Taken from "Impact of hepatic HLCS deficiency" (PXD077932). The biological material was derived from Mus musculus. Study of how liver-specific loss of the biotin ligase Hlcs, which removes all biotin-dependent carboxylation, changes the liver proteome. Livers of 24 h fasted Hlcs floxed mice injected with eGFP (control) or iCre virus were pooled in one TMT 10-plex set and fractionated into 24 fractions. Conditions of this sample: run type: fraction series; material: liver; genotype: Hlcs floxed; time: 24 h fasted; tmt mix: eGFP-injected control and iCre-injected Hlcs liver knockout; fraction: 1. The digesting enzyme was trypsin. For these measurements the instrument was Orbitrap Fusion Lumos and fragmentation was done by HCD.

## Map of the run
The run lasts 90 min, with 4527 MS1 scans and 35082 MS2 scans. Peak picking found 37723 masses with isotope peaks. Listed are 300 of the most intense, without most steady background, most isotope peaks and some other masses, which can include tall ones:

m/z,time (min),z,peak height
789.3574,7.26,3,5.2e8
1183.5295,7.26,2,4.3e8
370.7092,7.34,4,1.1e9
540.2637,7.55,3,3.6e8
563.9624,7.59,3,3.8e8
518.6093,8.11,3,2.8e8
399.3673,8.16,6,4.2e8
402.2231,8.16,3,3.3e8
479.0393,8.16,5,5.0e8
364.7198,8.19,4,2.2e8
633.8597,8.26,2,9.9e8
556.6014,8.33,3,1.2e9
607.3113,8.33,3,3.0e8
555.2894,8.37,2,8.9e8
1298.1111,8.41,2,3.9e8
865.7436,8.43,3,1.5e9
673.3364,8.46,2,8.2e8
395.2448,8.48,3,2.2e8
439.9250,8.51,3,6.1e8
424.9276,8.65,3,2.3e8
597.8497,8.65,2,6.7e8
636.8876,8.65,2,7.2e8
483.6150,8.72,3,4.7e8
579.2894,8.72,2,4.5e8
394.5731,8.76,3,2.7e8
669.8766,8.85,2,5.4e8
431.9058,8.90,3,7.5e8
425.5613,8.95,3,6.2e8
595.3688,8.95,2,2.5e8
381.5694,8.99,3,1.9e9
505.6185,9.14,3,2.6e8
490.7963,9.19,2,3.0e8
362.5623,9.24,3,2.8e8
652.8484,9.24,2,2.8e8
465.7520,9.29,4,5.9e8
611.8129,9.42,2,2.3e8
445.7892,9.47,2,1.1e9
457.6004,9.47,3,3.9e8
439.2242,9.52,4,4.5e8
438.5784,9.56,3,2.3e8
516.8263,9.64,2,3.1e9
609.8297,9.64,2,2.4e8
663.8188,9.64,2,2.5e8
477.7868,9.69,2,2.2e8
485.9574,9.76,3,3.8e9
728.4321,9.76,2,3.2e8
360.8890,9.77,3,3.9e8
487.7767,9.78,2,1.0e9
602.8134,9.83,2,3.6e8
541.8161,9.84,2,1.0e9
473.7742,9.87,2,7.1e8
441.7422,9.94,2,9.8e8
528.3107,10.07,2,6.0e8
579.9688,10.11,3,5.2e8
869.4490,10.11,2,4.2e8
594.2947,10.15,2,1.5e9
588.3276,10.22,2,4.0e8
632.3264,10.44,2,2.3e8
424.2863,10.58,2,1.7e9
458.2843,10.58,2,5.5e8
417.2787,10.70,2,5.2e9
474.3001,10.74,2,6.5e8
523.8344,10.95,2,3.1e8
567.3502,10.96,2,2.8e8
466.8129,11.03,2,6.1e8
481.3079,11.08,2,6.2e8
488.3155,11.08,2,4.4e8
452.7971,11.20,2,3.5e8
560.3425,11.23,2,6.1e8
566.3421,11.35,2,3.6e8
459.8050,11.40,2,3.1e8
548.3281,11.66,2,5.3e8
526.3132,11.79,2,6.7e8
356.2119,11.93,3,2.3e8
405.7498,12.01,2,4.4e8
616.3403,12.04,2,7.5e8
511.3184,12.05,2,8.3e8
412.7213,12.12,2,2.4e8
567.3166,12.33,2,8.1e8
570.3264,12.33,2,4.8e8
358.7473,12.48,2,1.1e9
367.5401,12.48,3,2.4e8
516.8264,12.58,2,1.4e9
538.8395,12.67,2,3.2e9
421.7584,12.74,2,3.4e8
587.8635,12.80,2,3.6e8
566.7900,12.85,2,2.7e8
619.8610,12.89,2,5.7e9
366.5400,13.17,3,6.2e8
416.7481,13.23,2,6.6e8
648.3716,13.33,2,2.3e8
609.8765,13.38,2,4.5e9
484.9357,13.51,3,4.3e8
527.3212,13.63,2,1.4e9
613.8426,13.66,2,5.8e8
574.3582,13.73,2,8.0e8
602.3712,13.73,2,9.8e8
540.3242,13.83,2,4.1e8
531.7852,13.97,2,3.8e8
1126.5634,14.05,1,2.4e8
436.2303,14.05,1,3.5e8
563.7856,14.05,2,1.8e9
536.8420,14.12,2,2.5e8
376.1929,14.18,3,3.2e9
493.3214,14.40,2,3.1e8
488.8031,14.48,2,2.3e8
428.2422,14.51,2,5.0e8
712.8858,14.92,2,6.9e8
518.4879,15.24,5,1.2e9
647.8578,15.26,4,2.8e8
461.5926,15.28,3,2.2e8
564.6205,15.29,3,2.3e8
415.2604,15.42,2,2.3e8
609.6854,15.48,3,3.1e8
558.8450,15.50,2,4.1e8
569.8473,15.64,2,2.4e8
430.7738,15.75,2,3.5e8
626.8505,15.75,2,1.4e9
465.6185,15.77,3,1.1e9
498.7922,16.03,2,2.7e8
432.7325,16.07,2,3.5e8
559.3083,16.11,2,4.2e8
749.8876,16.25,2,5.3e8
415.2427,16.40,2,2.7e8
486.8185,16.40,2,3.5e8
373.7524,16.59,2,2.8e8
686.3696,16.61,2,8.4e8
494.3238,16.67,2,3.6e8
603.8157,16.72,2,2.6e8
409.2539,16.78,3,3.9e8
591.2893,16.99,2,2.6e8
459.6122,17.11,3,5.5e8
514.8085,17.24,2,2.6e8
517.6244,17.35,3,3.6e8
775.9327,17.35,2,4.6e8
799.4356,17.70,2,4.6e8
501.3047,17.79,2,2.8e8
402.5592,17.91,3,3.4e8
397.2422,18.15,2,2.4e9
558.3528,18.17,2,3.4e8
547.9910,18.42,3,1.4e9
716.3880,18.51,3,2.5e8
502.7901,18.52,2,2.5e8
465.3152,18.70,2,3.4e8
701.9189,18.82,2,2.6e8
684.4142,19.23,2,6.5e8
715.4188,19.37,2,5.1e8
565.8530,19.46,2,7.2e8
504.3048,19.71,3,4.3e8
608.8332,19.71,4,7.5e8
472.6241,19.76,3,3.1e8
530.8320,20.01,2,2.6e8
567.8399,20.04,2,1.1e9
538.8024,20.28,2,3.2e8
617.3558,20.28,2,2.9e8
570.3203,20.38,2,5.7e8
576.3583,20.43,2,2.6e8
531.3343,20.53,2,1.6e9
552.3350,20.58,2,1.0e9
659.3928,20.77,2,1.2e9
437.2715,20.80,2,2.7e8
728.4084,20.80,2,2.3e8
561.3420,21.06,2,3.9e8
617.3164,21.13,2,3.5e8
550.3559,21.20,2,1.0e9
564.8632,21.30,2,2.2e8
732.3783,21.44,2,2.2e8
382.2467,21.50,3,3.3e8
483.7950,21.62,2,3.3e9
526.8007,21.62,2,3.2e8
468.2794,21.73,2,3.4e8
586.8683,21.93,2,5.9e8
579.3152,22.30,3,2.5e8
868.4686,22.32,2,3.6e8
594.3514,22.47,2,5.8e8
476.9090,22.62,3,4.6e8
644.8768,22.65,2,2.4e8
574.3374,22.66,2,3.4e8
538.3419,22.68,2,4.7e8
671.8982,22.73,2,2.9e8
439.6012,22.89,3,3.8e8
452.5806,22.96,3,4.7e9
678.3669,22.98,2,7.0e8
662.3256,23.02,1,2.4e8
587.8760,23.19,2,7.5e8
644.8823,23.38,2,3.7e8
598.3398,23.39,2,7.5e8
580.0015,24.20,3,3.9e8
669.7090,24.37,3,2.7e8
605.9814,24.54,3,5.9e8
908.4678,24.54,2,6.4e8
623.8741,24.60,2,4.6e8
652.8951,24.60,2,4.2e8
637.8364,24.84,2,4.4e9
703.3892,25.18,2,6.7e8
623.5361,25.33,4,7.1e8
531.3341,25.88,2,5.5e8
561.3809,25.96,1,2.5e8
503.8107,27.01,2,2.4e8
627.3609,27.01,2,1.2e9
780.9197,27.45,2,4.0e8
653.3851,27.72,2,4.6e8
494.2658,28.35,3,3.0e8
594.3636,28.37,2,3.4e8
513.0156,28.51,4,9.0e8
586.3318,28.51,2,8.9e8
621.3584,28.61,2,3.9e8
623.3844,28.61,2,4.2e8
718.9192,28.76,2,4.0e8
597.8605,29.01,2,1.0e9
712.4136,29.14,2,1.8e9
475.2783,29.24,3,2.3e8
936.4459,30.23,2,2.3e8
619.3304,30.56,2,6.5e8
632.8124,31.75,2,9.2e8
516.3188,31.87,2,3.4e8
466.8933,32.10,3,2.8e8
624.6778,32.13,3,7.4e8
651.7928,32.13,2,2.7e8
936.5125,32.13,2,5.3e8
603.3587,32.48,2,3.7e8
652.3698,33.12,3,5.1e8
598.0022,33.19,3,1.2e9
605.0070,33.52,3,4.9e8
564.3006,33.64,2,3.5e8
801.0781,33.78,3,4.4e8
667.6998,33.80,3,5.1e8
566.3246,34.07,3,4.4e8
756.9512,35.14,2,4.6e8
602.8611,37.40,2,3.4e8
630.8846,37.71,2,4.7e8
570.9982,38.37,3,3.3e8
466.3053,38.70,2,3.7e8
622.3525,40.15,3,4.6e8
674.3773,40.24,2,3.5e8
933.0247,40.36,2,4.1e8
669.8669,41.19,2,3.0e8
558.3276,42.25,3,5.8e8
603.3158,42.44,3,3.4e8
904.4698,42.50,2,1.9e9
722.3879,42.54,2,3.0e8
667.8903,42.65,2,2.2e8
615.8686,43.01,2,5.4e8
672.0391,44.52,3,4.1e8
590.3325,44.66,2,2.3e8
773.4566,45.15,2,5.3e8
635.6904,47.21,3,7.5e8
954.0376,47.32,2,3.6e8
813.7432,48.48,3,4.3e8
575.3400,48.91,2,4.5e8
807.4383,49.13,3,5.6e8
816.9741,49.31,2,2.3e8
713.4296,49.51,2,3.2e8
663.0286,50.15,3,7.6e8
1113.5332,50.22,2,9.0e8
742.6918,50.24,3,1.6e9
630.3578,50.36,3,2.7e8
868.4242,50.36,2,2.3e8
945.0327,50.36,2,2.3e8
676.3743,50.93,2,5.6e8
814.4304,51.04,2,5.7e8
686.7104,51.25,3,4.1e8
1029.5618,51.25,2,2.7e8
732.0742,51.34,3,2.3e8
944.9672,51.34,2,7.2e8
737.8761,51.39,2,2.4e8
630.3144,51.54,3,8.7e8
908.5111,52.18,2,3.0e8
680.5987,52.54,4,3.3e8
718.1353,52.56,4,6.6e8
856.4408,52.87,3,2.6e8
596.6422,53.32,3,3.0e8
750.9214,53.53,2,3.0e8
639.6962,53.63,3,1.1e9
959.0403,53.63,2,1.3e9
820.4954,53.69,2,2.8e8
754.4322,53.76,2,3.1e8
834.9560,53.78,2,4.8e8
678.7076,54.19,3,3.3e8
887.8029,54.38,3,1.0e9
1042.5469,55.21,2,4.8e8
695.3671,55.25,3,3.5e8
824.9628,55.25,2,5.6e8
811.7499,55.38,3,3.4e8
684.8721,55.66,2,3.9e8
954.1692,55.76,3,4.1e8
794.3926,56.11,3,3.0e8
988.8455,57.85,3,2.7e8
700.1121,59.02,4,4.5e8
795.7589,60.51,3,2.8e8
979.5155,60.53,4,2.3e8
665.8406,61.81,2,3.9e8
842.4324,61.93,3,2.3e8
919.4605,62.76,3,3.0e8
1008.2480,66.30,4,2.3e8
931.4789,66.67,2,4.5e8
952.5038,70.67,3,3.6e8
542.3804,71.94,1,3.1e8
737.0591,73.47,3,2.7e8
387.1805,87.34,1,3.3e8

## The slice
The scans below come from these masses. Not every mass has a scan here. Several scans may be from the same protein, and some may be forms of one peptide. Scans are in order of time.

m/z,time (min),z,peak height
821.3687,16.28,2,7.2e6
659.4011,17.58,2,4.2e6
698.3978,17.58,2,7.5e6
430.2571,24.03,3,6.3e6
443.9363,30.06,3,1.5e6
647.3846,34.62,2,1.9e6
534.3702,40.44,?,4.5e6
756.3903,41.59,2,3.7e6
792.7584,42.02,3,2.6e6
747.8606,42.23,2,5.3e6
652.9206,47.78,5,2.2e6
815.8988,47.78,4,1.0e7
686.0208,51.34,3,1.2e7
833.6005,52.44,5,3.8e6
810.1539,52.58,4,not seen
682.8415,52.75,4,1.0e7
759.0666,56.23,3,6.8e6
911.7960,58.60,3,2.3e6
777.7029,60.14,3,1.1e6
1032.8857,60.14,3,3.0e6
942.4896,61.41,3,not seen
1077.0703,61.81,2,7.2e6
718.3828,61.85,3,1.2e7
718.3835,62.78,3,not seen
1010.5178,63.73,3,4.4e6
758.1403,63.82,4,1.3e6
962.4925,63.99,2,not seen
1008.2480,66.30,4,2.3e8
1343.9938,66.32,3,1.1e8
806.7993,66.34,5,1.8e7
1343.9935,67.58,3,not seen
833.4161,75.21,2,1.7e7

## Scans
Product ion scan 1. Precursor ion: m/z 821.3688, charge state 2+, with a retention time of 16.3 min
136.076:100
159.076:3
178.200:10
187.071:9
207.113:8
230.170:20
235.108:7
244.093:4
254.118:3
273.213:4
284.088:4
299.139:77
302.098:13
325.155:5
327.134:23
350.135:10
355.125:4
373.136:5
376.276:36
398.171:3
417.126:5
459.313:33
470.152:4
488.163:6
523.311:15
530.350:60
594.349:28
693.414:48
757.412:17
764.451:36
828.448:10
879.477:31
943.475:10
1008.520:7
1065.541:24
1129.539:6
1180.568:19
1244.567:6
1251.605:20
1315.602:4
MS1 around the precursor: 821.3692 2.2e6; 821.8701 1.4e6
Proposed peptide: YYADGEDAYAM[Oxidation]K[TMT6plex] [near certain]
Source protein: N-terminal amino-acid N(alpha)-acetyltransferase NatA (Naa10, Q8R2U5) (or a close relative)
Ions assigned: immonium Y = 136.08, a2 = 299.14, y3-CH4SO = 530.35, y4-CH4SO = 693.41, y1 = 376.28, y5-CH4SO = 764.45, y2-CH4SO = 459.31, y6-CH4SO = 879.48, y3 = 594.35, y8-CH4SO = 1065.54, b2 = 327.13, y10-CH4SO = 1251.61, whole tag = 230.17, y9-CH4SO = 1180.57, y4 = 757.41, y2 = 523.31, int. DGE = 302.10, y6 = 943.48, int. YAD = 350.14, y5 = 828.45, int. AD = 187.07, int. YA-CO = 207.11, int. YA = 235.11, y7-CH4SO = 1008.52, y9 = 1244.57, y8 = 1129.54, int. DGED = 417.13, int. ADGE = 373.14, y10 = 1315.60, int. ADG = 244.09, int. DGE-H2O = 284.09, int. AD-CO = 159.08, b3 = 398.17

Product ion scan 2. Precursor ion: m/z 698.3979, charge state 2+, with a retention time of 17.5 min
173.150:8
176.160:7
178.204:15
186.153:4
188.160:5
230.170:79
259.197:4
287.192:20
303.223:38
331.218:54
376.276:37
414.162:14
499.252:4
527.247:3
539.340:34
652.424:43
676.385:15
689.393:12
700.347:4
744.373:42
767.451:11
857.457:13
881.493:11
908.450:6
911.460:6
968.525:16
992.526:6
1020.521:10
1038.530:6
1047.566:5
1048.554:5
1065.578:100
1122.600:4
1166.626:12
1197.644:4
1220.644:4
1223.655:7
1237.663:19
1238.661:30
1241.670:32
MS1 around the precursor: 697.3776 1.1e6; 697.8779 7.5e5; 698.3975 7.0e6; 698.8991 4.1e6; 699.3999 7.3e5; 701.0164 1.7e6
Proposed peptide: [TMT6plex]-TPSNDLYK[TMT6plex] [near certain]
Source protein: Programmed cell death 6-interacting protein (Pdcd6ip, Q9WU78)
Ions assigned: y7 = 1065.58, whole tag = 230.17, b1 = 331.22, y3 = 652.42, b5 = 744.37, a1 = 303.22, y1 = 376.28, y2 = 539.34, y6 = 968.53, int. PSND = 414.16, b6 = 857.46, precursor-H2O²⁺ = 689.39, y5 = 881.49, y4 = 767.45, b7 = 1020.52, a7 = 992.53, y7-H2O = 1047.57, y7-NH3 = 1048.55, int. PSNDL = 527.25

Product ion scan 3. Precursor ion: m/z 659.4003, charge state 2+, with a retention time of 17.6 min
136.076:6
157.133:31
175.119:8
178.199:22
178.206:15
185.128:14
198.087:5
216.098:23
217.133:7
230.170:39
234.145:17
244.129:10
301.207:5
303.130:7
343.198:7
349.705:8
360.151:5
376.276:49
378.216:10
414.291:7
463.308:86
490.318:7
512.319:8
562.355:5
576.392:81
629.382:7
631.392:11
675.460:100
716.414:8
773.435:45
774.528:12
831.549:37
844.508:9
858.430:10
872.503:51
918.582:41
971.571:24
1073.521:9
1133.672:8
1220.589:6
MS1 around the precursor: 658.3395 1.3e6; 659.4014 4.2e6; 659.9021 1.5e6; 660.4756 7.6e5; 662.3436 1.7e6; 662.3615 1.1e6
Proposed peptide: AISQSGVVISK[TMT6plex] [near certain]
Source protein: Carboxylesterase 3A (Ces3a, Q63880)
Ions assigned: y4 = 675.46, y2 = 463.31, y3 = 576.39, y1 = 376.28, y7 = 918.58, whole tag = 230.17, y6 = 831.55, a2 = 157.13, int. SQ = 216.10, b2 = 185.13, y5 = 774.53, int. SGV = 244.13, y9 = 1133.67, int. SQS = 303.13, int. SGVV = 343.20, int. SQ-H2O = 198.09, int. SQSG = 360.15

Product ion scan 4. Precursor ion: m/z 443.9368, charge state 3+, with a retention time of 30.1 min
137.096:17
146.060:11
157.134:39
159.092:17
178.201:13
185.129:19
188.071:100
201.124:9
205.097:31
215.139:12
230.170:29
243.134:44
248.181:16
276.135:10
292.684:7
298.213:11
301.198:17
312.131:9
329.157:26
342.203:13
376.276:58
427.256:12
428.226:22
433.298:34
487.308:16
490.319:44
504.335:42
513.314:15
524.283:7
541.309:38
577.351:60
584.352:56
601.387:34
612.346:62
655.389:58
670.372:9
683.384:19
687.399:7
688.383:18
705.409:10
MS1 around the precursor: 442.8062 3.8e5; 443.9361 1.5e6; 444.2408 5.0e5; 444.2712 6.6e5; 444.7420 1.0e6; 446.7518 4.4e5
Proposed peptide: ALLEVVQSGGK[TMT6plex] [near certain]
Source protein: Proteasome subunit alpha type-8 (Psma8, Q9CWH6) (or a close relative)
Ions assigned: y4 = 577.35, y1 = 376.28, y3 = 490.32, a2 = 157.13, y2 = 433.30, whole tag = 230.17, b2 = 185.13, y5-NH3 = 688.38, int. LEV = 342.20, b4 = 427.26, b3 = 298.21, y5 = 705.41, y5-H2O = 687.40

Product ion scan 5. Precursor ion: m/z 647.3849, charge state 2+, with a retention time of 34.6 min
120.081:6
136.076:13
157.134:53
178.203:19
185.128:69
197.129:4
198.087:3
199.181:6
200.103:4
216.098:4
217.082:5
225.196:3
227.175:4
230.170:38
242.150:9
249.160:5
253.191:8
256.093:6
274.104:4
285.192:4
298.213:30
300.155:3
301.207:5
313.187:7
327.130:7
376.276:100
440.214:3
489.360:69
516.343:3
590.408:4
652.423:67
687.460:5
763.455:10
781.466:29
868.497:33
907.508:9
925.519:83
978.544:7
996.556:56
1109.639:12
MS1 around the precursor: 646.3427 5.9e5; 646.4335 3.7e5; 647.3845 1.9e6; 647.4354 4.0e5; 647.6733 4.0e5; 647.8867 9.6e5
Proposed peptide: LALASLGYEK[TMT6plex] [toss-up]
Source protein: Programmed cell death 6-interacting protein (Pdcd6ip, Q9WU78), if the peptide is right
Ions assigned: y1 = 376.28, y6 = 925.52, b2 = 185.13, y7 = 996.56, a2 = 157.13, whole tag = 230.17, b3 = 298.21, immonium Y = 136.08, y8 = 1109.64, y6-H2O = 907.51, y7-H2O = 978.54

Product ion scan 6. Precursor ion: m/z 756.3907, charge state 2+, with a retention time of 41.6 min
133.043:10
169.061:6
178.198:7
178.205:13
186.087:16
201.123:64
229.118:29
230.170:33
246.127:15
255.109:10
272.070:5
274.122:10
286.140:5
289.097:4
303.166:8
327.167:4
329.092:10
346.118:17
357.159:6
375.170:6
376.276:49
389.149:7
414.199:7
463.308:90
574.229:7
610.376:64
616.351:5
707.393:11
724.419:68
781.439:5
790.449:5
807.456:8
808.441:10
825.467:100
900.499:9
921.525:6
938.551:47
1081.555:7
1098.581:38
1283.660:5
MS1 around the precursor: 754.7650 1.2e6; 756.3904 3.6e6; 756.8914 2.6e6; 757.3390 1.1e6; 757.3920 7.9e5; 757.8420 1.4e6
Proposed peptide: DIGQC[Carbamidomethyl]LTNFSK[TMT6plex] [near certain]
Source protein: Cytochrome P450 2C40 (Cyp2c40, P56657)
Ions assigned: y5 = 825.47, y2 = 463.31, y4 = 724.42, a2 = 201.12, y3 = 610.38, y1 = 376.28, y6 = 938.55, y7 = 1098.58, whole tag = 230.17, b2 = 229.12, int. GQC[Carbamidomethyl] = 346.12, int. GQ = 186.09, int. C[Carbamidomethyl]L-CO = 246.13, y4-NH3 = 707.39, int. C[Carbamidomethyl]L = 274.12, y5-NH3 = 808.44, immonium C(cam) = 133.04, y5-H2O = 807.46, b4 = 414.20, b5 = 574.23, y7-NH3 = 1081.56, int. C[Carbamidomethyl]LT-H2O = 357.16, int. C[Carbamidomethyl]LT = 375.17, y6-NH3 = 921.53, b3 = 286.14, y9 = 1283.66, int. QC[Carbamidomethyl] = 289.10

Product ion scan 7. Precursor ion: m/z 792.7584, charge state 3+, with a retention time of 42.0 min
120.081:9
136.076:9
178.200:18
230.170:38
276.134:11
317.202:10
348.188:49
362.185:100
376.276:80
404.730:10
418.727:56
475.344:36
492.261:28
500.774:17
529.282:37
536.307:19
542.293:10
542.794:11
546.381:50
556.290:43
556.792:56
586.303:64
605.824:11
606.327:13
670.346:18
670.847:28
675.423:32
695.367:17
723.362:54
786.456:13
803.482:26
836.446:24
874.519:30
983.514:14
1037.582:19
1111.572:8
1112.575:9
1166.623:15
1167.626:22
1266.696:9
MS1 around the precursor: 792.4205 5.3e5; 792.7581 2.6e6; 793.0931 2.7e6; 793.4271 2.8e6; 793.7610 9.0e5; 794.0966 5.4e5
Proposed peptide: [TMT6plex]-SPDGHLFQVEYAQEAVK[TMT6plex] [near certain]
Source protein: Proteasome subunit alpha type-8 (Psma8, Q9CWH6) (or a close relative)
Ions assigned: b5²⁺ = 362.19, y1 = 376.28, b4 = 586.30, b6²⁺ = 418.73, b8²⁺ 13C = 556.79, b5 = 723.36, y3 = 546.38, b8²⁺ = 556.29, whole tag = 230.17, b3 = 529.28, y2 = 475.34, y4 = 675.42, y6 = 874.52, b7²⁺ = 492.26, b10²⁺ 13C = 670.85, y5 = 803.48, b6 = 836.45, y7 = 1037.58, b10²⁺ = 670.35, a5 = 695.37, y8 = 1166.62, b7 = 983.51, b9²⁺ 13C = 606.33, y5-NH3 = 786.46, int. FQ = 276.13, b9²⁺ = 605.82, b1 = 317.20, immonium Y = 136.08, immonium F = 120.08, b8 13C = 1112.58, b8 = 1111.57

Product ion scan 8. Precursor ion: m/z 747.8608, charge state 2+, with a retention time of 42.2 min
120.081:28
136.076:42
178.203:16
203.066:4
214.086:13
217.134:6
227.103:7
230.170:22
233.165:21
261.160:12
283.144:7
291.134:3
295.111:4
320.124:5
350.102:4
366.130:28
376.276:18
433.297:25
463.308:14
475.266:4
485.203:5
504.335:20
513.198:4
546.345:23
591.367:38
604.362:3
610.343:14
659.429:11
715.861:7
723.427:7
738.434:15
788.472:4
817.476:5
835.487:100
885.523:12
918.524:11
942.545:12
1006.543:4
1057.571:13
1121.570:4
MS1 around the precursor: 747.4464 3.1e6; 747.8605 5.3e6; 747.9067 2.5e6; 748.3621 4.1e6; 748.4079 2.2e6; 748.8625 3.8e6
Proposed peptide: SDYFM[Oxidation]PFSAGK[TMT6plex] [near certain]
Source protein: a variant or close relative of Cytochrome P450 2C40 (Cyp2c40, P56657)
Ions assigned: y6 = 835.49, immonium Y = 136.08, y4 = 591.37, b3 = 366.13, immonium F = 120.08, y2 = 433.30, whole tag = 230.17, y3 = 504.34, y1 = 376.28, y5 = 738.43, y7-CH4SO = 918.52, precursor-CH4SO²⁺ = 715.86, y6-H2O = 817.48, a4 = 485.20, b2 = 203.07, int. FM[Oxidation] = 295.11, b4 = 513.20

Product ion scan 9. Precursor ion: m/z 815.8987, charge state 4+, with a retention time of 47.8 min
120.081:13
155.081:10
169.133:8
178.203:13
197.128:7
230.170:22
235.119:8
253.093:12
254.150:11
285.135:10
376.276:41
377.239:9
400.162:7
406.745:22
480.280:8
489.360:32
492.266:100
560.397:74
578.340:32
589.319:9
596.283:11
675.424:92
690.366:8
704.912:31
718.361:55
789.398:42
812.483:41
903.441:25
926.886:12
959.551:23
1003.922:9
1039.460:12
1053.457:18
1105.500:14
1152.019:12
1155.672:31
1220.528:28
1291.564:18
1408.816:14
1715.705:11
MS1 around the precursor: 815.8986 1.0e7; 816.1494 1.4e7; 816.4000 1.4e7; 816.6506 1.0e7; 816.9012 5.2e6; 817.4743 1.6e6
Proposed peptide: [TMT6plex]-FDPEANSDDAC[Carbamidomethyl]TYHPGVPVFHDALK[TMT6plex] [near certain]
Source protein: Cysteine and histidine-rich domain-containing protein 1 (Chordc1, Q9D1P4)
Ions assigned: b2 = 492.27, y4 = 675.42, y3 = 560.40, b4 = 718.36, b5 = 789.40, y5 = 812.48, y1 = 376.28, y8²⁺ = 578.34, y2 = 489.36, y8 = 1155.67, y11²⁺ = 704.91, b9 = 1220.53, b6 = 903.44, y6 = 959.55, whole tag = 230.17, y5²⁺ = 406.75, b17²⁺ = 1053.46, b10 = 1291.56, y11 = 1408.82, b8 = 1105.50, immonium F = 120.08, int. HD = 253.09, b14²⁺ = 926.89, int. PGV = 254.15, b13 = 1715.71, int. PVFHD = 596.28, int. FH = 285.14, int. PG = 155.08, b16²⁺ = 1003.92, b1 = 377.24, b3 = 589.32, y6²⁺ = 480.28, int. HP = 235.12, int. VP-CO = 169.13, a4 = 690.37, int. FHD = 400.16, int. VP = 197.13

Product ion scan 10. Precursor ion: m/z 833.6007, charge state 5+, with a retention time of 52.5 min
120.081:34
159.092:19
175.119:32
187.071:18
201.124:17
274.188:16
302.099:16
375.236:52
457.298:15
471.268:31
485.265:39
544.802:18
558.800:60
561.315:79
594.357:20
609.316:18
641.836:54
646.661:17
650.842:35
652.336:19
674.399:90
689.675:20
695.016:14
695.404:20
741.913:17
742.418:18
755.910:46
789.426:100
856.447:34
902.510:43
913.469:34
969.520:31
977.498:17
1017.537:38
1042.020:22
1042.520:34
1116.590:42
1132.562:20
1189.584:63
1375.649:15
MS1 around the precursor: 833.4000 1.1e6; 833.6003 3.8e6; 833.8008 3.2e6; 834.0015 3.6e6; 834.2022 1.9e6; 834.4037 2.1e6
Proposed peptide: [TMT6plex]-NLHTHHFPSPLSNNQEVSAFGEDGEGDDLDLWTVR as its M+1 isotope [near certain]
Source protein: Stromal cell-derived factor 2-like protein 1 (Sdf2l1, Q9ESP1)
Ions assigned: y6 = 789.43, y5 = 674.40, y4 = 561.32, y10 = 1189.58, b7²⁺ = 558.80, b9-H2O²⁺ = 641.84, y3 = 375.24, b11²⁺ = 755.91, y7 = 902.51, b7 = 1116.59, b6²⁺ = 485.27, y8 = 1017.54, b9²⁺ = 650.84, immonium F = 120.08, b16²⁺ 13C = 1042.52, b14²⁺ = 913.47, b13²⁺ = 856.45, y1 = 175.12, b6 = 969.52, b16²⁺ = 1042.02, y9 = 1132.56, b4 = 695.40, b3 = 594.36, immonium W = 159.09, int. GE = 187.07, b14³⁺ = 609.32, int. LS = 201.12, b15²⁺ = 977.50, y2 = 274.19, int. GED = 302.10, b2 = 457.30, y12 = 1375.65, b16³⁺ = 695.02

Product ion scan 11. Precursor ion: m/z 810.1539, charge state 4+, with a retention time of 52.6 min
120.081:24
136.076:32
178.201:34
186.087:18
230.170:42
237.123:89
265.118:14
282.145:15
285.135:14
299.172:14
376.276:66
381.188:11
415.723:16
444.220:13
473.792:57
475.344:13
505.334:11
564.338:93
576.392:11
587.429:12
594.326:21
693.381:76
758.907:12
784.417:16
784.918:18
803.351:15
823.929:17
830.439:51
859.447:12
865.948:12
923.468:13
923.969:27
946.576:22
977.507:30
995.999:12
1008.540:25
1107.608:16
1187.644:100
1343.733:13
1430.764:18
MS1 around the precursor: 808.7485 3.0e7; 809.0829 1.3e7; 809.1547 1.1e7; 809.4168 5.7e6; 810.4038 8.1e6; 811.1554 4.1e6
Proposed peptide: TYQGLQSLEEVC[Carbamidomethyl]VYHSGVPIFHEGMK[TMT6plex] [very likely]
Source protein: Cysteine and histidine-rich domain-containing protein 1 (Chordc1, Q9D1P4)
Ions assigned: y8 = 1187.64, y3 = 564.34, a2 = 237.12, y4 = 693.38, y1 = 376.28, y5 = 830.44, whole tag = 230.17, immonium Y = 136.08, y6 = 977.51, immonium F = 120.08, y8²⁺ = 594.33, y12²⁺ 13C = 784.92, y11 = 1430.76, int. QG = 186.09, y12²⁺ = 784.42, y5²⁺ = 415.72, b2 = 265.12, int. FH = 285.14, int. QGL = 299.17, y10 = 1343.73, y13²⁺ = 865.95, int. HSGV = 381.19

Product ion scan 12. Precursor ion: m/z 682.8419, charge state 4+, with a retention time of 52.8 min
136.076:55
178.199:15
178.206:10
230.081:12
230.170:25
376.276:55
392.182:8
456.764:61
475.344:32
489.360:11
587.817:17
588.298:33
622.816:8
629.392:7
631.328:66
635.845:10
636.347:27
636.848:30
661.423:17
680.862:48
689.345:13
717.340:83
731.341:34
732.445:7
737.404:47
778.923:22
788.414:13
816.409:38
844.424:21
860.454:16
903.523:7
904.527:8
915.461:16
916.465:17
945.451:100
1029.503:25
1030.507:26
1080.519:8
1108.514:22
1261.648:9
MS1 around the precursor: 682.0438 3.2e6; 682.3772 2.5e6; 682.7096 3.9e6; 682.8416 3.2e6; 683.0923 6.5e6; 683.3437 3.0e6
Proposed peptide: [TMT6plex]-WGDEVEYM[Oxidation]LVSFDHENRK[TMT6plex] [near certain]
Source protein: Glutamate--cysteine ligase catalytic subunit (Gclc, P97494)
Ions assigned: b6 = 945.45, b4 = 717.34, y8²⁺ = 631.33, y5²⁺ = 456.76, immonium Y = 136.08, y1 = 376.28, y9²⁺ = 680.86, y10²⁺ = 737.40, b5 = 816.41, b3 = 588.30, whole tag = 230.17, b7 = 1108.51, y7²⁺ = 587.82, a4 = 689.35, a5 = 788.41, y8 = 1261.65, y8-NH3²⁺ = 622.82, int. VEY = 392.18, a7 = 1080.52, y3-NH3 = 629.39

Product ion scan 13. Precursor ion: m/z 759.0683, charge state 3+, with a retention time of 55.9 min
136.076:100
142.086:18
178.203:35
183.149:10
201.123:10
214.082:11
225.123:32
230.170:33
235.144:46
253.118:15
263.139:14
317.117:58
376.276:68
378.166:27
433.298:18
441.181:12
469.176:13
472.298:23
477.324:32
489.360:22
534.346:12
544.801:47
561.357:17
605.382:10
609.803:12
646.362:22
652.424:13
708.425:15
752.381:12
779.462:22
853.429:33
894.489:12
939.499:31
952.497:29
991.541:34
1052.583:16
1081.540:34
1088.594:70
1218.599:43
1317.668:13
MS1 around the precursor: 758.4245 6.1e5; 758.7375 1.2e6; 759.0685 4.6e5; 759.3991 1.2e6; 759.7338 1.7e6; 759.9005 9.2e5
Proposed peptide: YVDLGPISLVHEVTC[Carbamidomethyl]DTK[TMT6plex] [near certain]
Source protein: a variant or close relative of Cytochrome P450 2C40 (Cyp2c40, P56657)
Ions assigned: immonium Y = 136.08, y1 = 376.28, a2 = 235.14, y8 = 1218.60, y7 = 1081.54, y5 = 853.43, whole tag = 230.17, y2 = 477.32, y6 = 952.50, b3 = 378.17, b2 = 263.14, y9 = 1317.67, y4 = 752.38, y8²⁺ = 609.80, int. IS = 201.12

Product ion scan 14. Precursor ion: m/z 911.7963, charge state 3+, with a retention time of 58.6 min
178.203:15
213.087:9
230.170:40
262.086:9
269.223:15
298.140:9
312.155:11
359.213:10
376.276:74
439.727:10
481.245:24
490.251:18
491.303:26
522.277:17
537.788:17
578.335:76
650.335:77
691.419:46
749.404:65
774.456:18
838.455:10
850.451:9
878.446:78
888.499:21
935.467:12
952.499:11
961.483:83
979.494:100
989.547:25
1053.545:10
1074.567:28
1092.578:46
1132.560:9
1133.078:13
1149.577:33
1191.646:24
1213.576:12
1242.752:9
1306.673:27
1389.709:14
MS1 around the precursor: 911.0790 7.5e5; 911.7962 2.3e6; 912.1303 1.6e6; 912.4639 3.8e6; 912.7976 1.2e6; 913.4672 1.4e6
Proposed peptide: [TMT6plex]-EYQVETIVDTLC[Carbamidomethyl]TNM[Oxidation]LSDK[TMT6plex] [near certain]
Source protein: Cullin-associated NEDD8-dissociated protein 1 (Cand1, Q6ZQ38)
Ions assigned: b6 = 979.49, b6-H2O = 961.48, b5 = 878.45, b3 = 650.34, y3 = 578.34, y1 = 376.28, b4 = 749.40, b7 = 1092.58, y4 = 691.42, whole tag = 230.17, y8-CH4SO = 1149.58, b7-H2O = 1074.57, b9 = 1306.67, y2 = 491.30, y7-CH4SO = 989.55, b8 = 1191.65, y6-CH4SO = 888.50, y5-CH4SO = 774.46, b2 = 522.28, b10-H2O = 1389.71, y8 = 1213.58, y6-NH3 = 935.47, y6 = 952.50, y7 = 1053.55, b1 = 359.21, y5 = 838.46, int. C[Carbamidomethyl]T = 262.09, a5 = 850.45

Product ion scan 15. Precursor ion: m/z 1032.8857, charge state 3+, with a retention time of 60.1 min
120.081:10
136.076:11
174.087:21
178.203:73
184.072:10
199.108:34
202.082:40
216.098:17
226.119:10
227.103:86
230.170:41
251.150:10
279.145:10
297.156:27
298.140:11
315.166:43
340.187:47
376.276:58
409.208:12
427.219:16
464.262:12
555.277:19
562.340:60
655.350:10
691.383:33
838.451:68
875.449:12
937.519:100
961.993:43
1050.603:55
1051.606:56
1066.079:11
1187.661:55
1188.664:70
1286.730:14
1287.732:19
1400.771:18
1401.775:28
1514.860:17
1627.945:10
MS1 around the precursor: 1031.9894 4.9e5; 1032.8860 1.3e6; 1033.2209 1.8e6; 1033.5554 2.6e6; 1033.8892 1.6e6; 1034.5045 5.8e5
Proposed peptide: NSLPELSQVEANSTLLNVHIVFEGEK[TMT6plex] [very likely]
Source protein: Cysteine and histidine-rich domain-containing protein 1 (Chordc1, Q9D1P4)
Ions assigned: y6 = 937.52, int. PE = 227.10, y8 13C = 1188.66, y5 = 838.45, y3 = 562.34, y1 = 376.28, y7 13C = 1051.61, y7 = 1050.60, y8 = 1187.66, int. LPE = 340.19, b3 = 315.17, whole tag = 230.17, b2 = 202.08, int. PE-CO = 199.11, y4 = 691.38, y10 13C = 1401.78, b3-H2O = 297.16, a2 = 174.09, y9 13C = 1287.73, int. PELSQ = 555.28, y10 = 1400.77, int. SQ = 216.10, int. SLPE = 427.22, y9 = 1286.73, int. LNVH = 464.26, b3-NH3 = 298.14, int. HI = 251.15, b2-H2O = 184.07, immonium F = 120.08

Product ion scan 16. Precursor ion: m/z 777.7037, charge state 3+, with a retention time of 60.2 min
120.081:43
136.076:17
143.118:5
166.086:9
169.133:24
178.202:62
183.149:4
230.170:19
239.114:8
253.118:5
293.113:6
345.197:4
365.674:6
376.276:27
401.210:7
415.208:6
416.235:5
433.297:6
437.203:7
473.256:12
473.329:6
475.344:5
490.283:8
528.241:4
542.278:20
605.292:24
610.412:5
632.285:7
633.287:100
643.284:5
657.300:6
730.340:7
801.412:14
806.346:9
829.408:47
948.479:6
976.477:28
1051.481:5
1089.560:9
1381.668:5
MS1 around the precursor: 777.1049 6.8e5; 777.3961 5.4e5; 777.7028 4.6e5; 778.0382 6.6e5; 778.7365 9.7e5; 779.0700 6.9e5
Proposed peptide: [TMT6plex]-DAGC[Carbamidomethyl]PVFLYEFQHTPSSF [near certain]
Source protein: Carboxylesterase 3A (Ces3a, Q63880) (or a close relative)
Ions assigned: b4 = 633.29, b6 = 829.41, immonium F = 120.08, b7 = 976.48, a4 = 605.29, whole tag = 230.17, immonium Y = 136.08, a6 = 801.41, b3 = 473.26, b8 = 1089.56, y1 = 166.09, int. HT = 239.11, b5 = 730.34, y4 = 437.20, a7 = 948.48, y6-H2O = 657.30, int. YE = 293.11, y2 = 253.12, b10 = 1381.67, b2 = 416.24, b1 = 345.20

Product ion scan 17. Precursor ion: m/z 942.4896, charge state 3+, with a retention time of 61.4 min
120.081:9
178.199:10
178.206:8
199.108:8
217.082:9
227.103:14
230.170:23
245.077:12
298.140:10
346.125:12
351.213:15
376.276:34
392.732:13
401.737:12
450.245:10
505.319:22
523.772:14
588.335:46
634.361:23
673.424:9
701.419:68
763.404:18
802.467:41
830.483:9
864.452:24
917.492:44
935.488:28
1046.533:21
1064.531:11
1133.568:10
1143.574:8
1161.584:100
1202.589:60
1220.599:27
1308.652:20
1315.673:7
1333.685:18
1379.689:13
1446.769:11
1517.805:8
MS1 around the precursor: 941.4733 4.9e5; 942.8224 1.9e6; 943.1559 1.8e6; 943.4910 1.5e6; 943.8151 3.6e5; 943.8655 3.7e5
Proposed peptide: [TMT6plex]-GGPFLTDESSLLAFPEATEEEK[TMT6plex] [near certain]
Source protein: Carboxylesterase 3A (Ces3a, Q63880) (or a close relative)
Ions assigned: y8 = 1161.58, b5 = 701.42, b10-H2O = 1202.59, b4 = 588.34, b7 = 917.49, b6 = 802.47, y1 = 376.28, y6 = 935.49, b10 = 1220.60, y5 = 864.45, y3 = 634.36, whole tag = 230.17, y2 = 505.32, b8 = 1046.53, y9 = 1308.65, b11 = 1333.69, y4 = 763.40, int. PE = 227.10, y10 = 1379.69, int. TDE = 346.13, int. DE = 245.08, b12 = 1446.77, y7 = 1064.53, b9 = 1133.57, int. PEA = 298.14, a5 = 673.42, immonium F = 120.08, int. TD = 217.08, y8-H2O = 1143.57, b13 = 1517.81, int. PE-CO = 199.11, b11-H2O = 1315.67

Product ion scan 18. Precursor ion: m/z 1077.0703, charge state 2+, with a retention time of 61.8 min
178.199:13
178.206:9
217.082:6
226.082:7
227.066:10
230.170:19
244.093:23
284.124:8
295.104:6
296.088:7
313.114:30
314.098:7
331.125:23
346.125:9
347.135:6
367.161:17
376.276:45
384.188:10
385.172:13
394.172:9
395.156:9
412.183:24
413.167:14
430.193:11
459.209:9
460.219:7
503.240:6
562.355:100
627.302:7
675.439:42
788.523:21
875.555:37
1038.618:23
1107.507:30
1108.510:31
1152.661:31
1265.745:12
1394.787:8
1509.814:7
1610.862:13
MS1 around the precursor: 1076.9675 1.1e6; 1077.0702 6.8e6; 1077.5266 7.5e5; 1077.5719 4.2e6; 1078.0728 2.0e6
Proposed peptide: QDSVITDEINYSLIWK[TMT6plex] [near certain]
Source protein: Glutamate--cysteine ligase catalytic subunit (Gclc, P97494)
Ions assigned: y2 = 562.36, y1 = 376.28, y3 = 675.44, y5 = 875.56, y7 = 1152.66, b3-H2O = 313.11, b4-H2O = 412.18, b3 = 331.13, y6 = 1038.62, b2 = 244.09, y4 = 788.52, whole tag = 230.17, b4-NH3 = 413.17, y11 = 1610.86, y8 = 1265.75, b4 = 430.19, b2-NH3 = 227.07, int. TDE = 346.13, int. ITDE = 459.21, y9 = 1394.79, y10 = 1509.81, b2-H2O = 226.08, b6-NH3 = 627.30, b3-NH3 = 314.10, int. TD = 217.08

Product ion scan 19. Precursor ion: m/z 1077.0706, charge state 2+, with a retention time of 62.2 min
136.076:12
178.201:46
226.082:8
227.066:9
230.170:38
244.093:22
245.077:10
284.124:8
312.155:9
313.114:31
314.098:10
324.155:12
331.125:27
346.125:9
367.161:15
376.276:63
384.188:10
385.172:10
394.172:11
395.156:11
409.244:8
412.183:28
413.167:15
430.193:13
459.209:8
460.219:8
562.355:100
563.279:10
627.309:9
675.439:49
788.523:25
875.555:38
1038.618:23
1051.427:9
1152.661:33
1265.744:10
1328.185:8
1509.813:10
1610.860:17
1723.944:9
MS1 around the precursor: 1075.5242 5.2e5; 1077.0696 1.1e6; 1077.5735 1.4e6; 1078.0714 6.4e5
Same precursor as scan 18 and at about the same time. Recurring here: that scan's y3, y4, y5, y6, y7, y8, y10 and y11.
Proposed peptide: QDSVITDEINYSLIWK[TMT6plex] [near certain]
Source protein: Glutamate--cysteine ligase catalytic subunit (Gclc, P97494)
Ions assigned: y2 = 562.36, y1 = 376.28, y3 = 675.44, y5 = 875.56, whole tag = 230.17, y7 = 1152.66, b3-H2O = 313.11, b4-H2O = 412.18, b3 = 331.13, y4 = 788.52, y6 = 1038.62, b2 = 244.09, y11 = 1610.86, b4-NH3 = 413.17, b4 = 430.19, immonium Y = 136.08, y8 = 1265.74, int. DE = 245.08, b3-NH3 = 314.10, y10 = 1509.81, b2-NH3 = 227.07, int. TDE = 346.13, y12 = 1723.94, int. ITDE = 459.21, b2-H2O = 226.08

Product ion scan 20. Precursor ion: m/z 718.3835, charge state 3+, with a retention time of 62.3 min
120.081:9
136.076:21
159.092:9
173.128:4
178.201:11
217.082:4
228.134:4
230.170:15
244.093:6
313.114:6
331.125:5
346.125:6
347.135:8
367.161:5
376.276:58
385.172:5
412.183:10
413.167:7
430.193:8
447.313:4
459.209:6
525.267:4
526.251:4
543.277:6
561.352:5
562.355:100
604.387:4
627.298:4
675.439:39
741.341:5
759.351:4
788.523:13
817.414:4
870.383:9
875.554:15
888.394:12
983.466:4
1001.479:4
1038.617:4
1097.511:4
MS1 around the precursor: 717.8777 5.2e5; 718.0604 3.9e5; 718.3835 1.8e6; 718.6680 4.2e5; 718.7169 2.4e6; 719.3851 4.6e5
Same neutral mass as scan 19, at another charge and at about the same time. Recurring here: that scan's b3, b4, y1, y2, y3, y4, y5 and y6.
Proposed peptide: QDSVITDEINYSLIWK[TMT6plex] [near certain]
Source protein: Glutamate--cysteine ligase catalytic subunit (Gclc, P97494)
Ions assigned: y2 = 562.36, y1 = 376.28, y3 = 675.44, immonium Y = 136.08, y5 = 875.55, whole tag = 230.17, y4 = 788.52, b8 = 888.39, b4-H2O = 412.18, b8-H2O = 870.38, immonium W = 159.09, b4 = 430.19, b4-NH3 = 413.17, b5 = 543.28, int. TDE = 346.13, b3-H2O = 313.11, b2 = 244.09, int. ITDE = 459.21, b7-H2O = 741.34, b3 = 331.13, b9-H2O = 983.47, b5-H2O = 525.27, b6-NH3 = 627.30, int. TD = 217.08, b5-NH3 = 526.25, b10-H2O = 1097.51, b7 = 759.35, int. IN = 228.13, b9 = 1001.48, y6 = 1038.62

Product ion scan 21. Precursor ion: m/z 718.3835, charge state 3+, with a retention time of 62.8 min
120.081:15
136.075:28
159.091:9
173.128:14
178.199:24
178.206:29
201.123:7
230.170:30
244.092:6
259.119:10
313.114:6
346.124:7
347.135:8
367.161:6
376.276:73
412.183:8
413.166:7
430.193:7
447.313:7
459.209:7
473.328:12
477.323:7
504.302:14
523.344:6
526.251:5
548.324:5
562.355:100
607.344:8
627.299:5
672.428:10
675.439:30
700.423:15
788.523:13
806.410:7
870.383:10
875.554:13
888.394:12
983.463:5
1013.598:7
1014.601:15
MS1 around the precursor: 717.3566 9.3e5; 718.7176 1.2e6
The same precursor as scan 20 and at about the same time. Shared peaks include that scan's b2, b4, b8, y1, y2, y3, y4 and y5.
Proposed peptide: QDSVITDEINYSLIWK[TMT6plex] [near certain]
Source protein: Glutamate--cysteine ligase catalytic subunit (Gclc, P97494)
Ions assigned: y2 = 562.36, y1 = 376.28, y3 = 675.44, whole tag = 230.17, immonium Y = 136.08, int. SL-CO = 173.13, y4 = 788.52, y5 = 875.55, b8 = 888.39, b8-H2O = 870.38, immonium W = 159.09, b4-H2O = 412.18, b4 = 430.19, b4-NH3 = 413.17, int. TDE = 346.12, int. ITDE = 459.21, int. SL = 201.12, b3-H2O = 313.11, b2 = 244.09, b9-H2O = 983.46, b5-NH3 = 526.25, b6-NH3 = 627.30

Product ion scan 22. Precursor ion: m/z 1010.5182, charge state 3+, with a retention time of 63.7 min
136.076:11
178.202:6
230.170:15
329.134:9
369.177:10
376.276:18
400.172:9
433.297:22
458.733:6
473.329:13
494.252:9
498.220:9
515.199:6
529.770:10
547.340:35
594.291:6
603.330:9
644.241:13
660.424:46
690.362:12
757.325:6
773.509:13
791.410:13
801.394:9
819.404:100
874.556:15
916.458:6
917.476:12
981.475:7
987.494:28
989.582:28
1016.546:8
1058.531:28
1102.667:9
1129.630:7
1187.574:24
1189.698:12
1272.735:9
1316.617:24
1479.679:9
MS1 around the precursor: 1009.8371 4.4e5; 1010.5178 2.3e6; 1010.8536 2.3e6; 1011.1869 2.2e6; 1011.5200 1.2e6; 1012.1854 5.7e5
Proposed peptide: [TMT6plex]-AQSSSEPAAEEYTLM[Oxidation]SIDTIINGK[TMT6plex] [near certain]
Source protein: Glutamate--cysteine ligase catalytic subunit (Gclc, P97494)
Ions assigned: b6 = 819.40, y4 = 660.42, y3 = 547.34, b8 = 987.49, y7 = 989.58, b9 = 1058.53, b10 = 1187.57, b11 = 1316.62, y2 = 433.30, y1 = 376.28, whole tag = 230.17, y6 = 874.56, y5 = 773.51, a6 = 791.41, y9 = 1189.70, b5 = 690.36, immonium Y = 136.08, int. EPAA = 369.18, int. PAAEE = 498.22, y10-CH4SO = 1272.74, b4 = 603.33, b12 = 1479.68, b6-H2O = 801.39, y8 = 1102.67, b7 = 916.46

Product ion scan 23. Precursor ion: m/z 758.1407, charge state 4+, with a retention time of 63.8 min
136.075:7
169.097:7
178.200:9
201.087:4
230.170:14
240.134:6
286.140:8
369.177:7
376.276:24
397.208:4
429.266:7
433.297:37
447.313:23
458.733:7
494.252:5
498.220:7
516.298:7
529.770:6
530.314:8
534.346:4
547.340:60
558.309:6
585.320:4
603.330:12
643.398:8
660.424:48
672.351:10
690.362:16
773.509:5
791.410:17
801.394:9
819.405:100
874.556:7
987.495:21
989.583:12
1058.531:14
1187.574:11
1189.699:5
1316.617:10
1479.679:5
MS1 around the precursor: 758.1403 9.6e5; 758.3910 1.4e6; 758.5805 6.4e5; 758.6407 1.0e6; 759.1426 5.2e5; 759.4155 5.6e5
Same neutral mass as scan 22, at another charge and at about the same time. The peaks in common include scan 22's y1, y2, y3, y4, y5, y6, y7 and y9.
Proposed peptide: [TMT6plex]-AQSSSEPAAEEYTLM[Oxidation]SIDTIINGK[TMT6plex] [near certain]
Source protein: Glutamate--cysteine ligase catalytic subunit (Gclc, P97494)
Ions assigned: b6 = 819.41, y3 = 547.34, y4 = 660.42, y2 = 433.30, y1 = 376.28, b8 = 987.50, a6 = 791.41, b5 = 690.36, whole tag = 230.17, b9 = 1058.53, b4 = 603.33, y7 = 989.58, b10 = 1187.57, b11 = 1316.62, b5-H2O = 672.35, b6-H2O = 801.39, y3-NH3 = 530.31, y4-NH3 = 643.40, int. EPAA = 369.18, b2 = 429.27, immonium Y = 136.08, int. PA = 169.10, y6 = 874.56, int. PAAEE = 498.22, b3 = 516.30, int. PAA = 240.13, y5 = 773.51, y9 = 1189.70, b12 = 1479.68, int. AE = 201.09, b4-H2O = 585.32

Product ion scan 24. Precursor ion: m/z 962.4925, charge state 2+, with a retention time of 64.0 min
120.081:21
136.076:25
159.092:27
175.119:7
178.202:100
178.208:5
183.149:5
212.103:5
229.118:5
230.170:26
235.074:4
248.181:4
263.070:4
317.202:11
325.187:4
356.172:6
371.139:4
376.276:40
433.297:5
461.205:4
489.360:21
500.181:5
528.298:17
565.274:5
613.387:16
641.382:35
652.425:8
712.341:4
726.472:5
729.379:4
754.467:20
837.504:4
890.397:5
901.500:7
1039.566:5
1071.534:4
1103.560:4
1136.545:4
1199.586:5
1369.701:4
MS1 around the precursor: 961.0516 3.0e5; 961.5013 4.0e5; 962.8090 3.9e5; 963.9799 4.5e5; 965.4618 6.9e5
Proposed peptide: no peptide assigned

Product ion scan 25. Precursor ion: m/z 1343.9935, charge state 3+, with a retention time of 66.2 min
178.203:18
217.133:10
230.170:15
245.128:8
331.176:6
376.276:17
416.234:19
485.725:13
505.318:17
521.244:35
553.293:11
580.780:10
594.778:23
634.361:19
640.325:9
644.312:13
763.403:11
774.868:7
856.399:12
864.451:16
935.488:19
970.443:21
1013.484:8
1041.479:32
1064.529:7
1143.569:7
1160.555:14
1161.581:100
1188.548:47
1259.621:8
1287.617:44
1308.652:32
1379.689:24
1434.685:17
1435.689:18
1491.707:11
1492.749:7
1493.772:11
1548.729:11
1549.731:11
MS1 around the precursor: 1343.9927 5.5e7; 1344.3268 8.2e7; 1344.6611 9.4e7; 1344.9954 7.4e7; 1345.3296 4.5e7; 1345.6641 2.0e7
Relative to scan 17, this peptide measures about 1204.51 Da heavier. Shared peaks include that scan's y3, y4, y5, y6, y7, y8, y9 and y10.
Proposed peptide: [TMT6plex]-ADHSSENAFVFGGPFLTDESSLLAFPEATEEEK[TMT6plex] [near certain]
Source protein: Carboxylesterase 3A (Ces3a, Q63880)
Ions assigned: y8 = 1161.58, b9 = 1188.55, b10 = 1287.62, b8²⁺ = 521.24, b8 = 1041.48, y9 = 1308.65, y10 = 1379.69, b9²⁺ = 594.78, b7 = 970.44, y6 = 935.49, b2 = 416.23, y3 = 634.36, b11 13C = 1435.69, y1 = 376.28, b11 = 1434.69, y2 = 505.32, y5 = 864.45, whole tag = 230.17, a9 = 1160.56, b10²⁺ = 644.31, b7²⁺ = 485.73, b6 = 856.40, b13 13C = 1549.73, b3 = 553.29, y4 = 763.40, b13 = 1548.73, b12 = 1491.71, int. PF-CO = 217.13, b4 = 640.33, a10 = 1259.62, a8 = 1013.48, int. PF = 245.13, y8-H2O = 1143.57, y7 = 1064.53, b13²⁺ = 774.87

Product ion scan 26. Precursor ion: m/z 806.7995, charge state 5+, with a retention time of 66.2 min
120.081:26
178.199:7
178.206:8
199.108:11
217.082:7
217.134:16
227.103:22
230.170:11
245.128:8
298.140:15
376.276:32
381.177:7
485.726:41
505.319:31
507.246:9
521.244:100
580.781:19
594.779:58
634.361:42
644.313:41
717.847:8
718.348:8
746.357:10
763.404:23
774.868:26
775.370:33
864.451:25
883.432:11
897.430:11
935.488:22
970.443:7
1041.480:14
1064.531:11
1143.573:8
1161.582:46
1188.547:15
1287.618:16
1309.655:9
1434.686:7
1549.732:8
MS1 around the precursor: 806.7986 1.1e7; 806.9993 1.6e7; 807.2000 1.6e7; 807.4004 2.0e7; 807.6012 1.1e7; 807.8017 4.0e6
The same neutral mass as scan 25, in a different charge state and at about the same time. The peaks in common include scan 25's y1, y2, y3, y4, y5, y6, y7 and y8.
Proposed peptide: [TMT6plex]-ADHSSENAFVFGGPFLTDESSLLAFPEATEEEK[TMT6plex] [very likely]
Source protein: Carboxylesterase 3A (Ces3a, Q63880)
Ions assigned: b8²⁺ = 521.24, b9²⁺ = 594.78, y8 = 1161.58, y3 = 634.36, b7²⁺ = 485.73, b10²⁺ = 644.31, b13²⁺ 13C = 775.37, y1 = 376.28, y2 = 505.32, immonium F = 120.08, b13²⁺ = 774.87, y5 = 864.45, y4 = 763.40, y6 = 935.49, int. PE = 227.10, int. PF-CO = 217.13, b10 = 1287.62, b9 = 1188.55, int. PEA = 298.14, b8 = 1041.48, int. PE-CO = 199.11, whole tag = 230.17, y7 = 1064.53, b12²⁺ = 746.36, y8-H2O = 1143.57, b11²⁺ 13C = 718.35, int. PF = 245.13, b11²⁺ = 717.85, int. SE = 217.08, b7 = 970.44, b11 = 1434.69

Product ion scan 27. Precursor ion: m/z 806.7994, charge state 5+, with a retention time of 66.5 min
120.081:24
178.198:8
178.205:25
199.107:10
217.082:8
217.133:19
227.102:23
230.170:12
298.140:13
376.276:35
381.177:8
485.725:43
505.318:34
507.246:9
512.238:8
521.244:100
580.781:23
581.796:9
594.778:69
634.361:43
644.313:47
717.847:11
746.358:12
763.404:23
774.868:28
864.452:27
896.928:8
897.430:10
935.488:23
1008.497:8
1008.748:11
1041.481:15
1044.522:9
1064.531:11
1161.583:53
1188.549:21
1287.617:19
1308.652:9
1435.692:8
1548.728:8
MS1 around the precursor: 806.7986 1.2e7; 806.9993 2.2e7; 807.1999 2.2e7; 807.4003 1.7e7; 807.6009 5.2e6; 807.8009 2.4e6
The same precursor as scan 26 and at about the same time. Recurring here: that scan's y1, y2, y3, y4, y5, y6, y7 and y8.
Proposed peptide: [TMT6plex]-ADHSSENAFVFGGPFLTDESSLLAFPEATEEEK[TMT6plex] [near certain]
Source protein: Carboxylesterase 3A (Ces3a, Q63880)
Ions assigned: b8²⁺ = 521.24, b9²⁺ = 594.78, y8 = 1161.58, b10²⁺ = 644.31, b7²⁺ = 485.73, y3 = 634.36, y1 = 376.28, y2 = 505.32, b13²⁺ = 774.87, y5 = 864.45, immonium F = 120.08, y6 = 935.49, int. PE = 227.10, y4 = 763.40, b9 = 1188.55, b10 = 1287.62, b8 = 1041.48, int. PEA = 298.14, whole tag = 230.17, b12²⁺ = 746.36, b11²⁺ = 717.85, y7 = 1064.53, int. PE-CO = 199.11, b15²⁺ 13C = 897.43, y9 = 1308.65, b13 = 1548.73, b15²⁺ = 896.93, b8-H2O²⁺ = 512.24, int. SE = 217.08

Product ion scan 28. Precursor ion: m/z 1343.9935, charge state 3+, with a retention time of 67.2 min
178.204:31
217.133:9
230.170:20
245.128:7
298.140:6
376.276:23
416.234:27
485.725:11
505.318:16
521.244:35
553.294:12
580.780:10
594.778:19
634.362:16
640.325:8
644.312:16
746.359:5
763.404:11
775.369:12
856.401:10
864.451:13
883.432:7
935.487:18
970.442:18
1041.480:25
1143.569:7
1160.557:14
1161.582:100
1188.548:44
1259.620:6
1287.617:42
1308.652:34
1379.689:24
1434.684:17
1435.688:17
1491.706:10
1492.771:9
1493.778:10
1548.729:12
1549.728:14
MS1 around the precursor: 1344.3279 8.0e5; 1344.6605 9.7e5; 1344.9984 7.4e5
The same precursor as scan 25. Recurring here: that scan's y2, y3, y4, y5, y6, y8, y9 and y10.
Proposed peptide: [TMT6plex]-ADHSSENAFVFGGPFLTDESSLLAFPEATEEEK[TMT6plex] [near certain]
Source protein: Carboxylesterase 3A (Ces3a, Q63880)
Ions assigned: y8 = 1161.58, b9 = 1188.55, b10 = 1287.62, b8²⁺ = 521.24, y9 = 1308.65, b2 = 416.23, b8 = 1041.48, y10 = 1379.69, y1 = 376.28, whole tag = 230.17, b9²⁺ = 594.78, y6 = 935.49, b7 = 970.44, b11 13C = 1435.69, b11 = 1434.68, y2 = 505.32, b10²⁺ = 644.31, y3 = 634.36, a9 = 1160.56, b13 13C = 1549.73, y5 = 864.45, b3 = 553.29, b13 = 1548.73, y4 = 763.40, b7²⁺ = 485.73, b12 = 1491.71, b6 = 856.40, y11 13C = 1493.78, y11 = 1492.77, int. PF-CO = 217.13, b4 = 640.33, y8-H2O = 1143.57, int. PF = 245.13, int. PEA = 298.14, a10 = 1259.62, b12²⁺ = 746.36

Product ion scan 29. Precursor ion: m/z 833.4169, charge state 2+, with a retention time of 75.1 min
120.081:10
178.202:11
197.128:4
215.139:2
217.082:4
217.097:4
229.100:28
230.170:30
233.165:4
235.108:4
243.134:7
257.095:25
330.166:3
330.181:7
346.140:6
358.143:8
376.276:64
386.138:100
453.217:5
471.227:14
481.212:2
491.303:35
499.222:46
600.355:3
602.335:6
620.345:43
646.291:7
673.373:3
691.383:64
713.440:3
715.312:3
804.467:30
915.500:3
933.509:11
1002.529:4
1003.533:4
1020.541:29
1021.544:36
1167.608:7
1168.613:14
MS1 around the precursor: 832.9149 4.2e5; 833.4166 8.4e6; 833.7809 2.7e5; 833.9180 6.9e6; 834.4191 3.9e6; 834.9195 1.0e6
Proposed peptide: unidentified

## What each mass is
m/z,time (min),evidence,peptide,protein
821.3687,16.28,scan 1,YYADGEDAYAM[Oxidation]K[TMT6plex],Naa10 (or a close relative)
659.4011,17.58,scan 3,AISQSGVVISK[TMT6plex],Ces3a
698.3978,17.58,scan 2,[TMT6plex]-TPSNDLYK[TMT6plex],Pdcd6ip
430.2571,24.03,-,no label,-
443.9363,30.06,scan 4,ALLEVVQSGGK[TMT6plex],Psma8 (or a close relative)
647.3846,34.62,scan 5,LALASLGYEK[TMT6plex] (uncertain),"Pdcd6ip, if the peptide is right"
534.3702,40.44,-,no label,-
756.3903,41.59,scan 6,DIGQC[Carbamidomethyl]LTNFSK[TMT6plex],Cyp2c40
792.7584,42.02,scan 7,[TMT6plex]-SPDGHLFQVEYAQEAVK[TMT6plex],Psma8 (or a close relative)
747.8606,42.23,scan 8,SDYFM[Oxidation]PFSAGK[TMT6plex],a variant or close relative of Cyp2c40
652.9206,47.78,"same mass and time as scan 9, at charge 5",[TMT6plex]-FDPEANSDDAC[Carbamidomethyl]TYHPGVPVFHDALK[TMT6plex],Chordc1
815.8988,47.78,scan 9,[TMT6plex]-FDPEANSDDAC[Carbamidomethyl]TYHPGVPVFHDALK[TMT6plex],Chordc1
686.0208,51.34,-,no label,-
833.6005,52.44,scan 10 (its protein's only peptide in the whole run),[TMT6plex]-NLHTHHFPSPLSNNQEVSAFGEDGEGDDLDLWTVR as its M+1 isotope,Sdf2l1 (rests on one peptide)
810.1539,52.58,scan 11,TYQGLQSLEEVC[Carbamidomethyl]VYHSGVPIFHEGMK[TMT6plex],Chordc1
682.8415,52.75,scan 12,[TMT6plex]-WGDEVEYM[Oxidation]LVSFDHENRK[TMT6plex],Gclc
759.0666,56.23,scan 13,YVDLGPISLVHEVTC[Carbamidomethyl]DTK[TMT6plex],a variant or close relative of Cyp2c40
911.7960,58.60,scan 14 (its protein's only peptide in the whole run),[TMT6plex]-EYQVETIVDTLC[Carbamidomethyl]TNM[Oxidation]LSDK[TMT6plex],Cand1 (rests on one peptide)
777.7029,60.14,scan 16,[TMT6plex]-DAGC[Carbamidomethyl]PVFLYEFQHTPSSF,Ces3a (or a close relative)
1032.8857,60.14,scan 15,NSLPELSQVEANSTLLNVHIVFEGEK[TMT6plex],Chordc1
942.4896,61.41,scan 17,[TMT6plex]-GGPFLTDESSLLAFPEATEEEK[TMT6plex],Ces3a (or a close relative)
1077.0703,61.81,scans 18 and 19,QDSVITDEINYSLIWK[TMT6plex],Gclc
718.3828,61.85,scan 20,QDSVITDEINYSLIWK[TMT6plex],Gclc
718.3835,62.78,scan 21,QDSVITDEINYSLIWK[TMT6plex],Gclc
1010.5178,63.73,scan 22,[TMT6plex]-AQSSSEPAAEEYTLM[Oxidation]SIDTIINGK[TMT6plex],Gclc
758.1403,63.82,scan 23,[TMT6plex]-AQSSSEPAAEEYTLM[Oxidation]SIDTIINGK[TMT6plex],Gclc
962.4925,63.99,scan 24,no label,-
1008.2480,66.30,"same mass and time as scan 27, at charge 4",[TMT6plex]-ADHSSENAFVFGGPFLTDESSLLAFPEATEEEK[TMT6plex],Ces3a
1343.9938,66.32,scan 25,[TMT6plex]-ADHSSENAFVFGGPFLTDESSLLAFPEATEEEK[TMT6plex],Ces3a
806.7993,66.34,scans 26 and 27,[TMT6plex]-ADHSSENAFVFGGPFLTDESSLLAFPEATEEEK[TMT6plex],Ces3a
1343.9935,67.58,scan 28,[TMT6plex]-ADHSSENAFVFGGPFLTDESSLLAFPEATEEEK[TMT6plex],Ces3a
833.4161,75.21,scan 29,no label,-

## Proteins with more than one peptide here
- Scans 3, 16, 17, 25, 26, 27 and 28: 4 peptides of Carboxylesterase 3A (Ces3a, Q63880). These scans cover residues 254-264, 431-448 and 458-490 of its 571 residues. 2 of the peptides could also come from a close relative.
- Scans 4 and 7: 2 peptides of Proteasome subunit alpha type-8 (Psma8, Q9CWH6). These scans cover residues 13-29 and 196-206 of its 250 residues. Each could also come from a close relative.
- Scans 6, 8 and 13: 3 peptides of Cytochrome P450 2C40 (Cyp2c40, P56657) or of its close relatives.
- Scans 9, 11 and 15: 3 peptides of Cysteine and histidine-rich domain-containing protein 1 (Chordc1, Q9D1P4). These scans cover residues 14-38, 165-190 and 249-274 of its 331 residues.
- Scans 12, 18, 19, 20, 21, 22 and 23: 3 peptides of Glutamate--cysteine ligase catalytic subunit (Gclc, P97494). These scans cover residues 47-64, 504-527 and 589-604 of its 637 residues.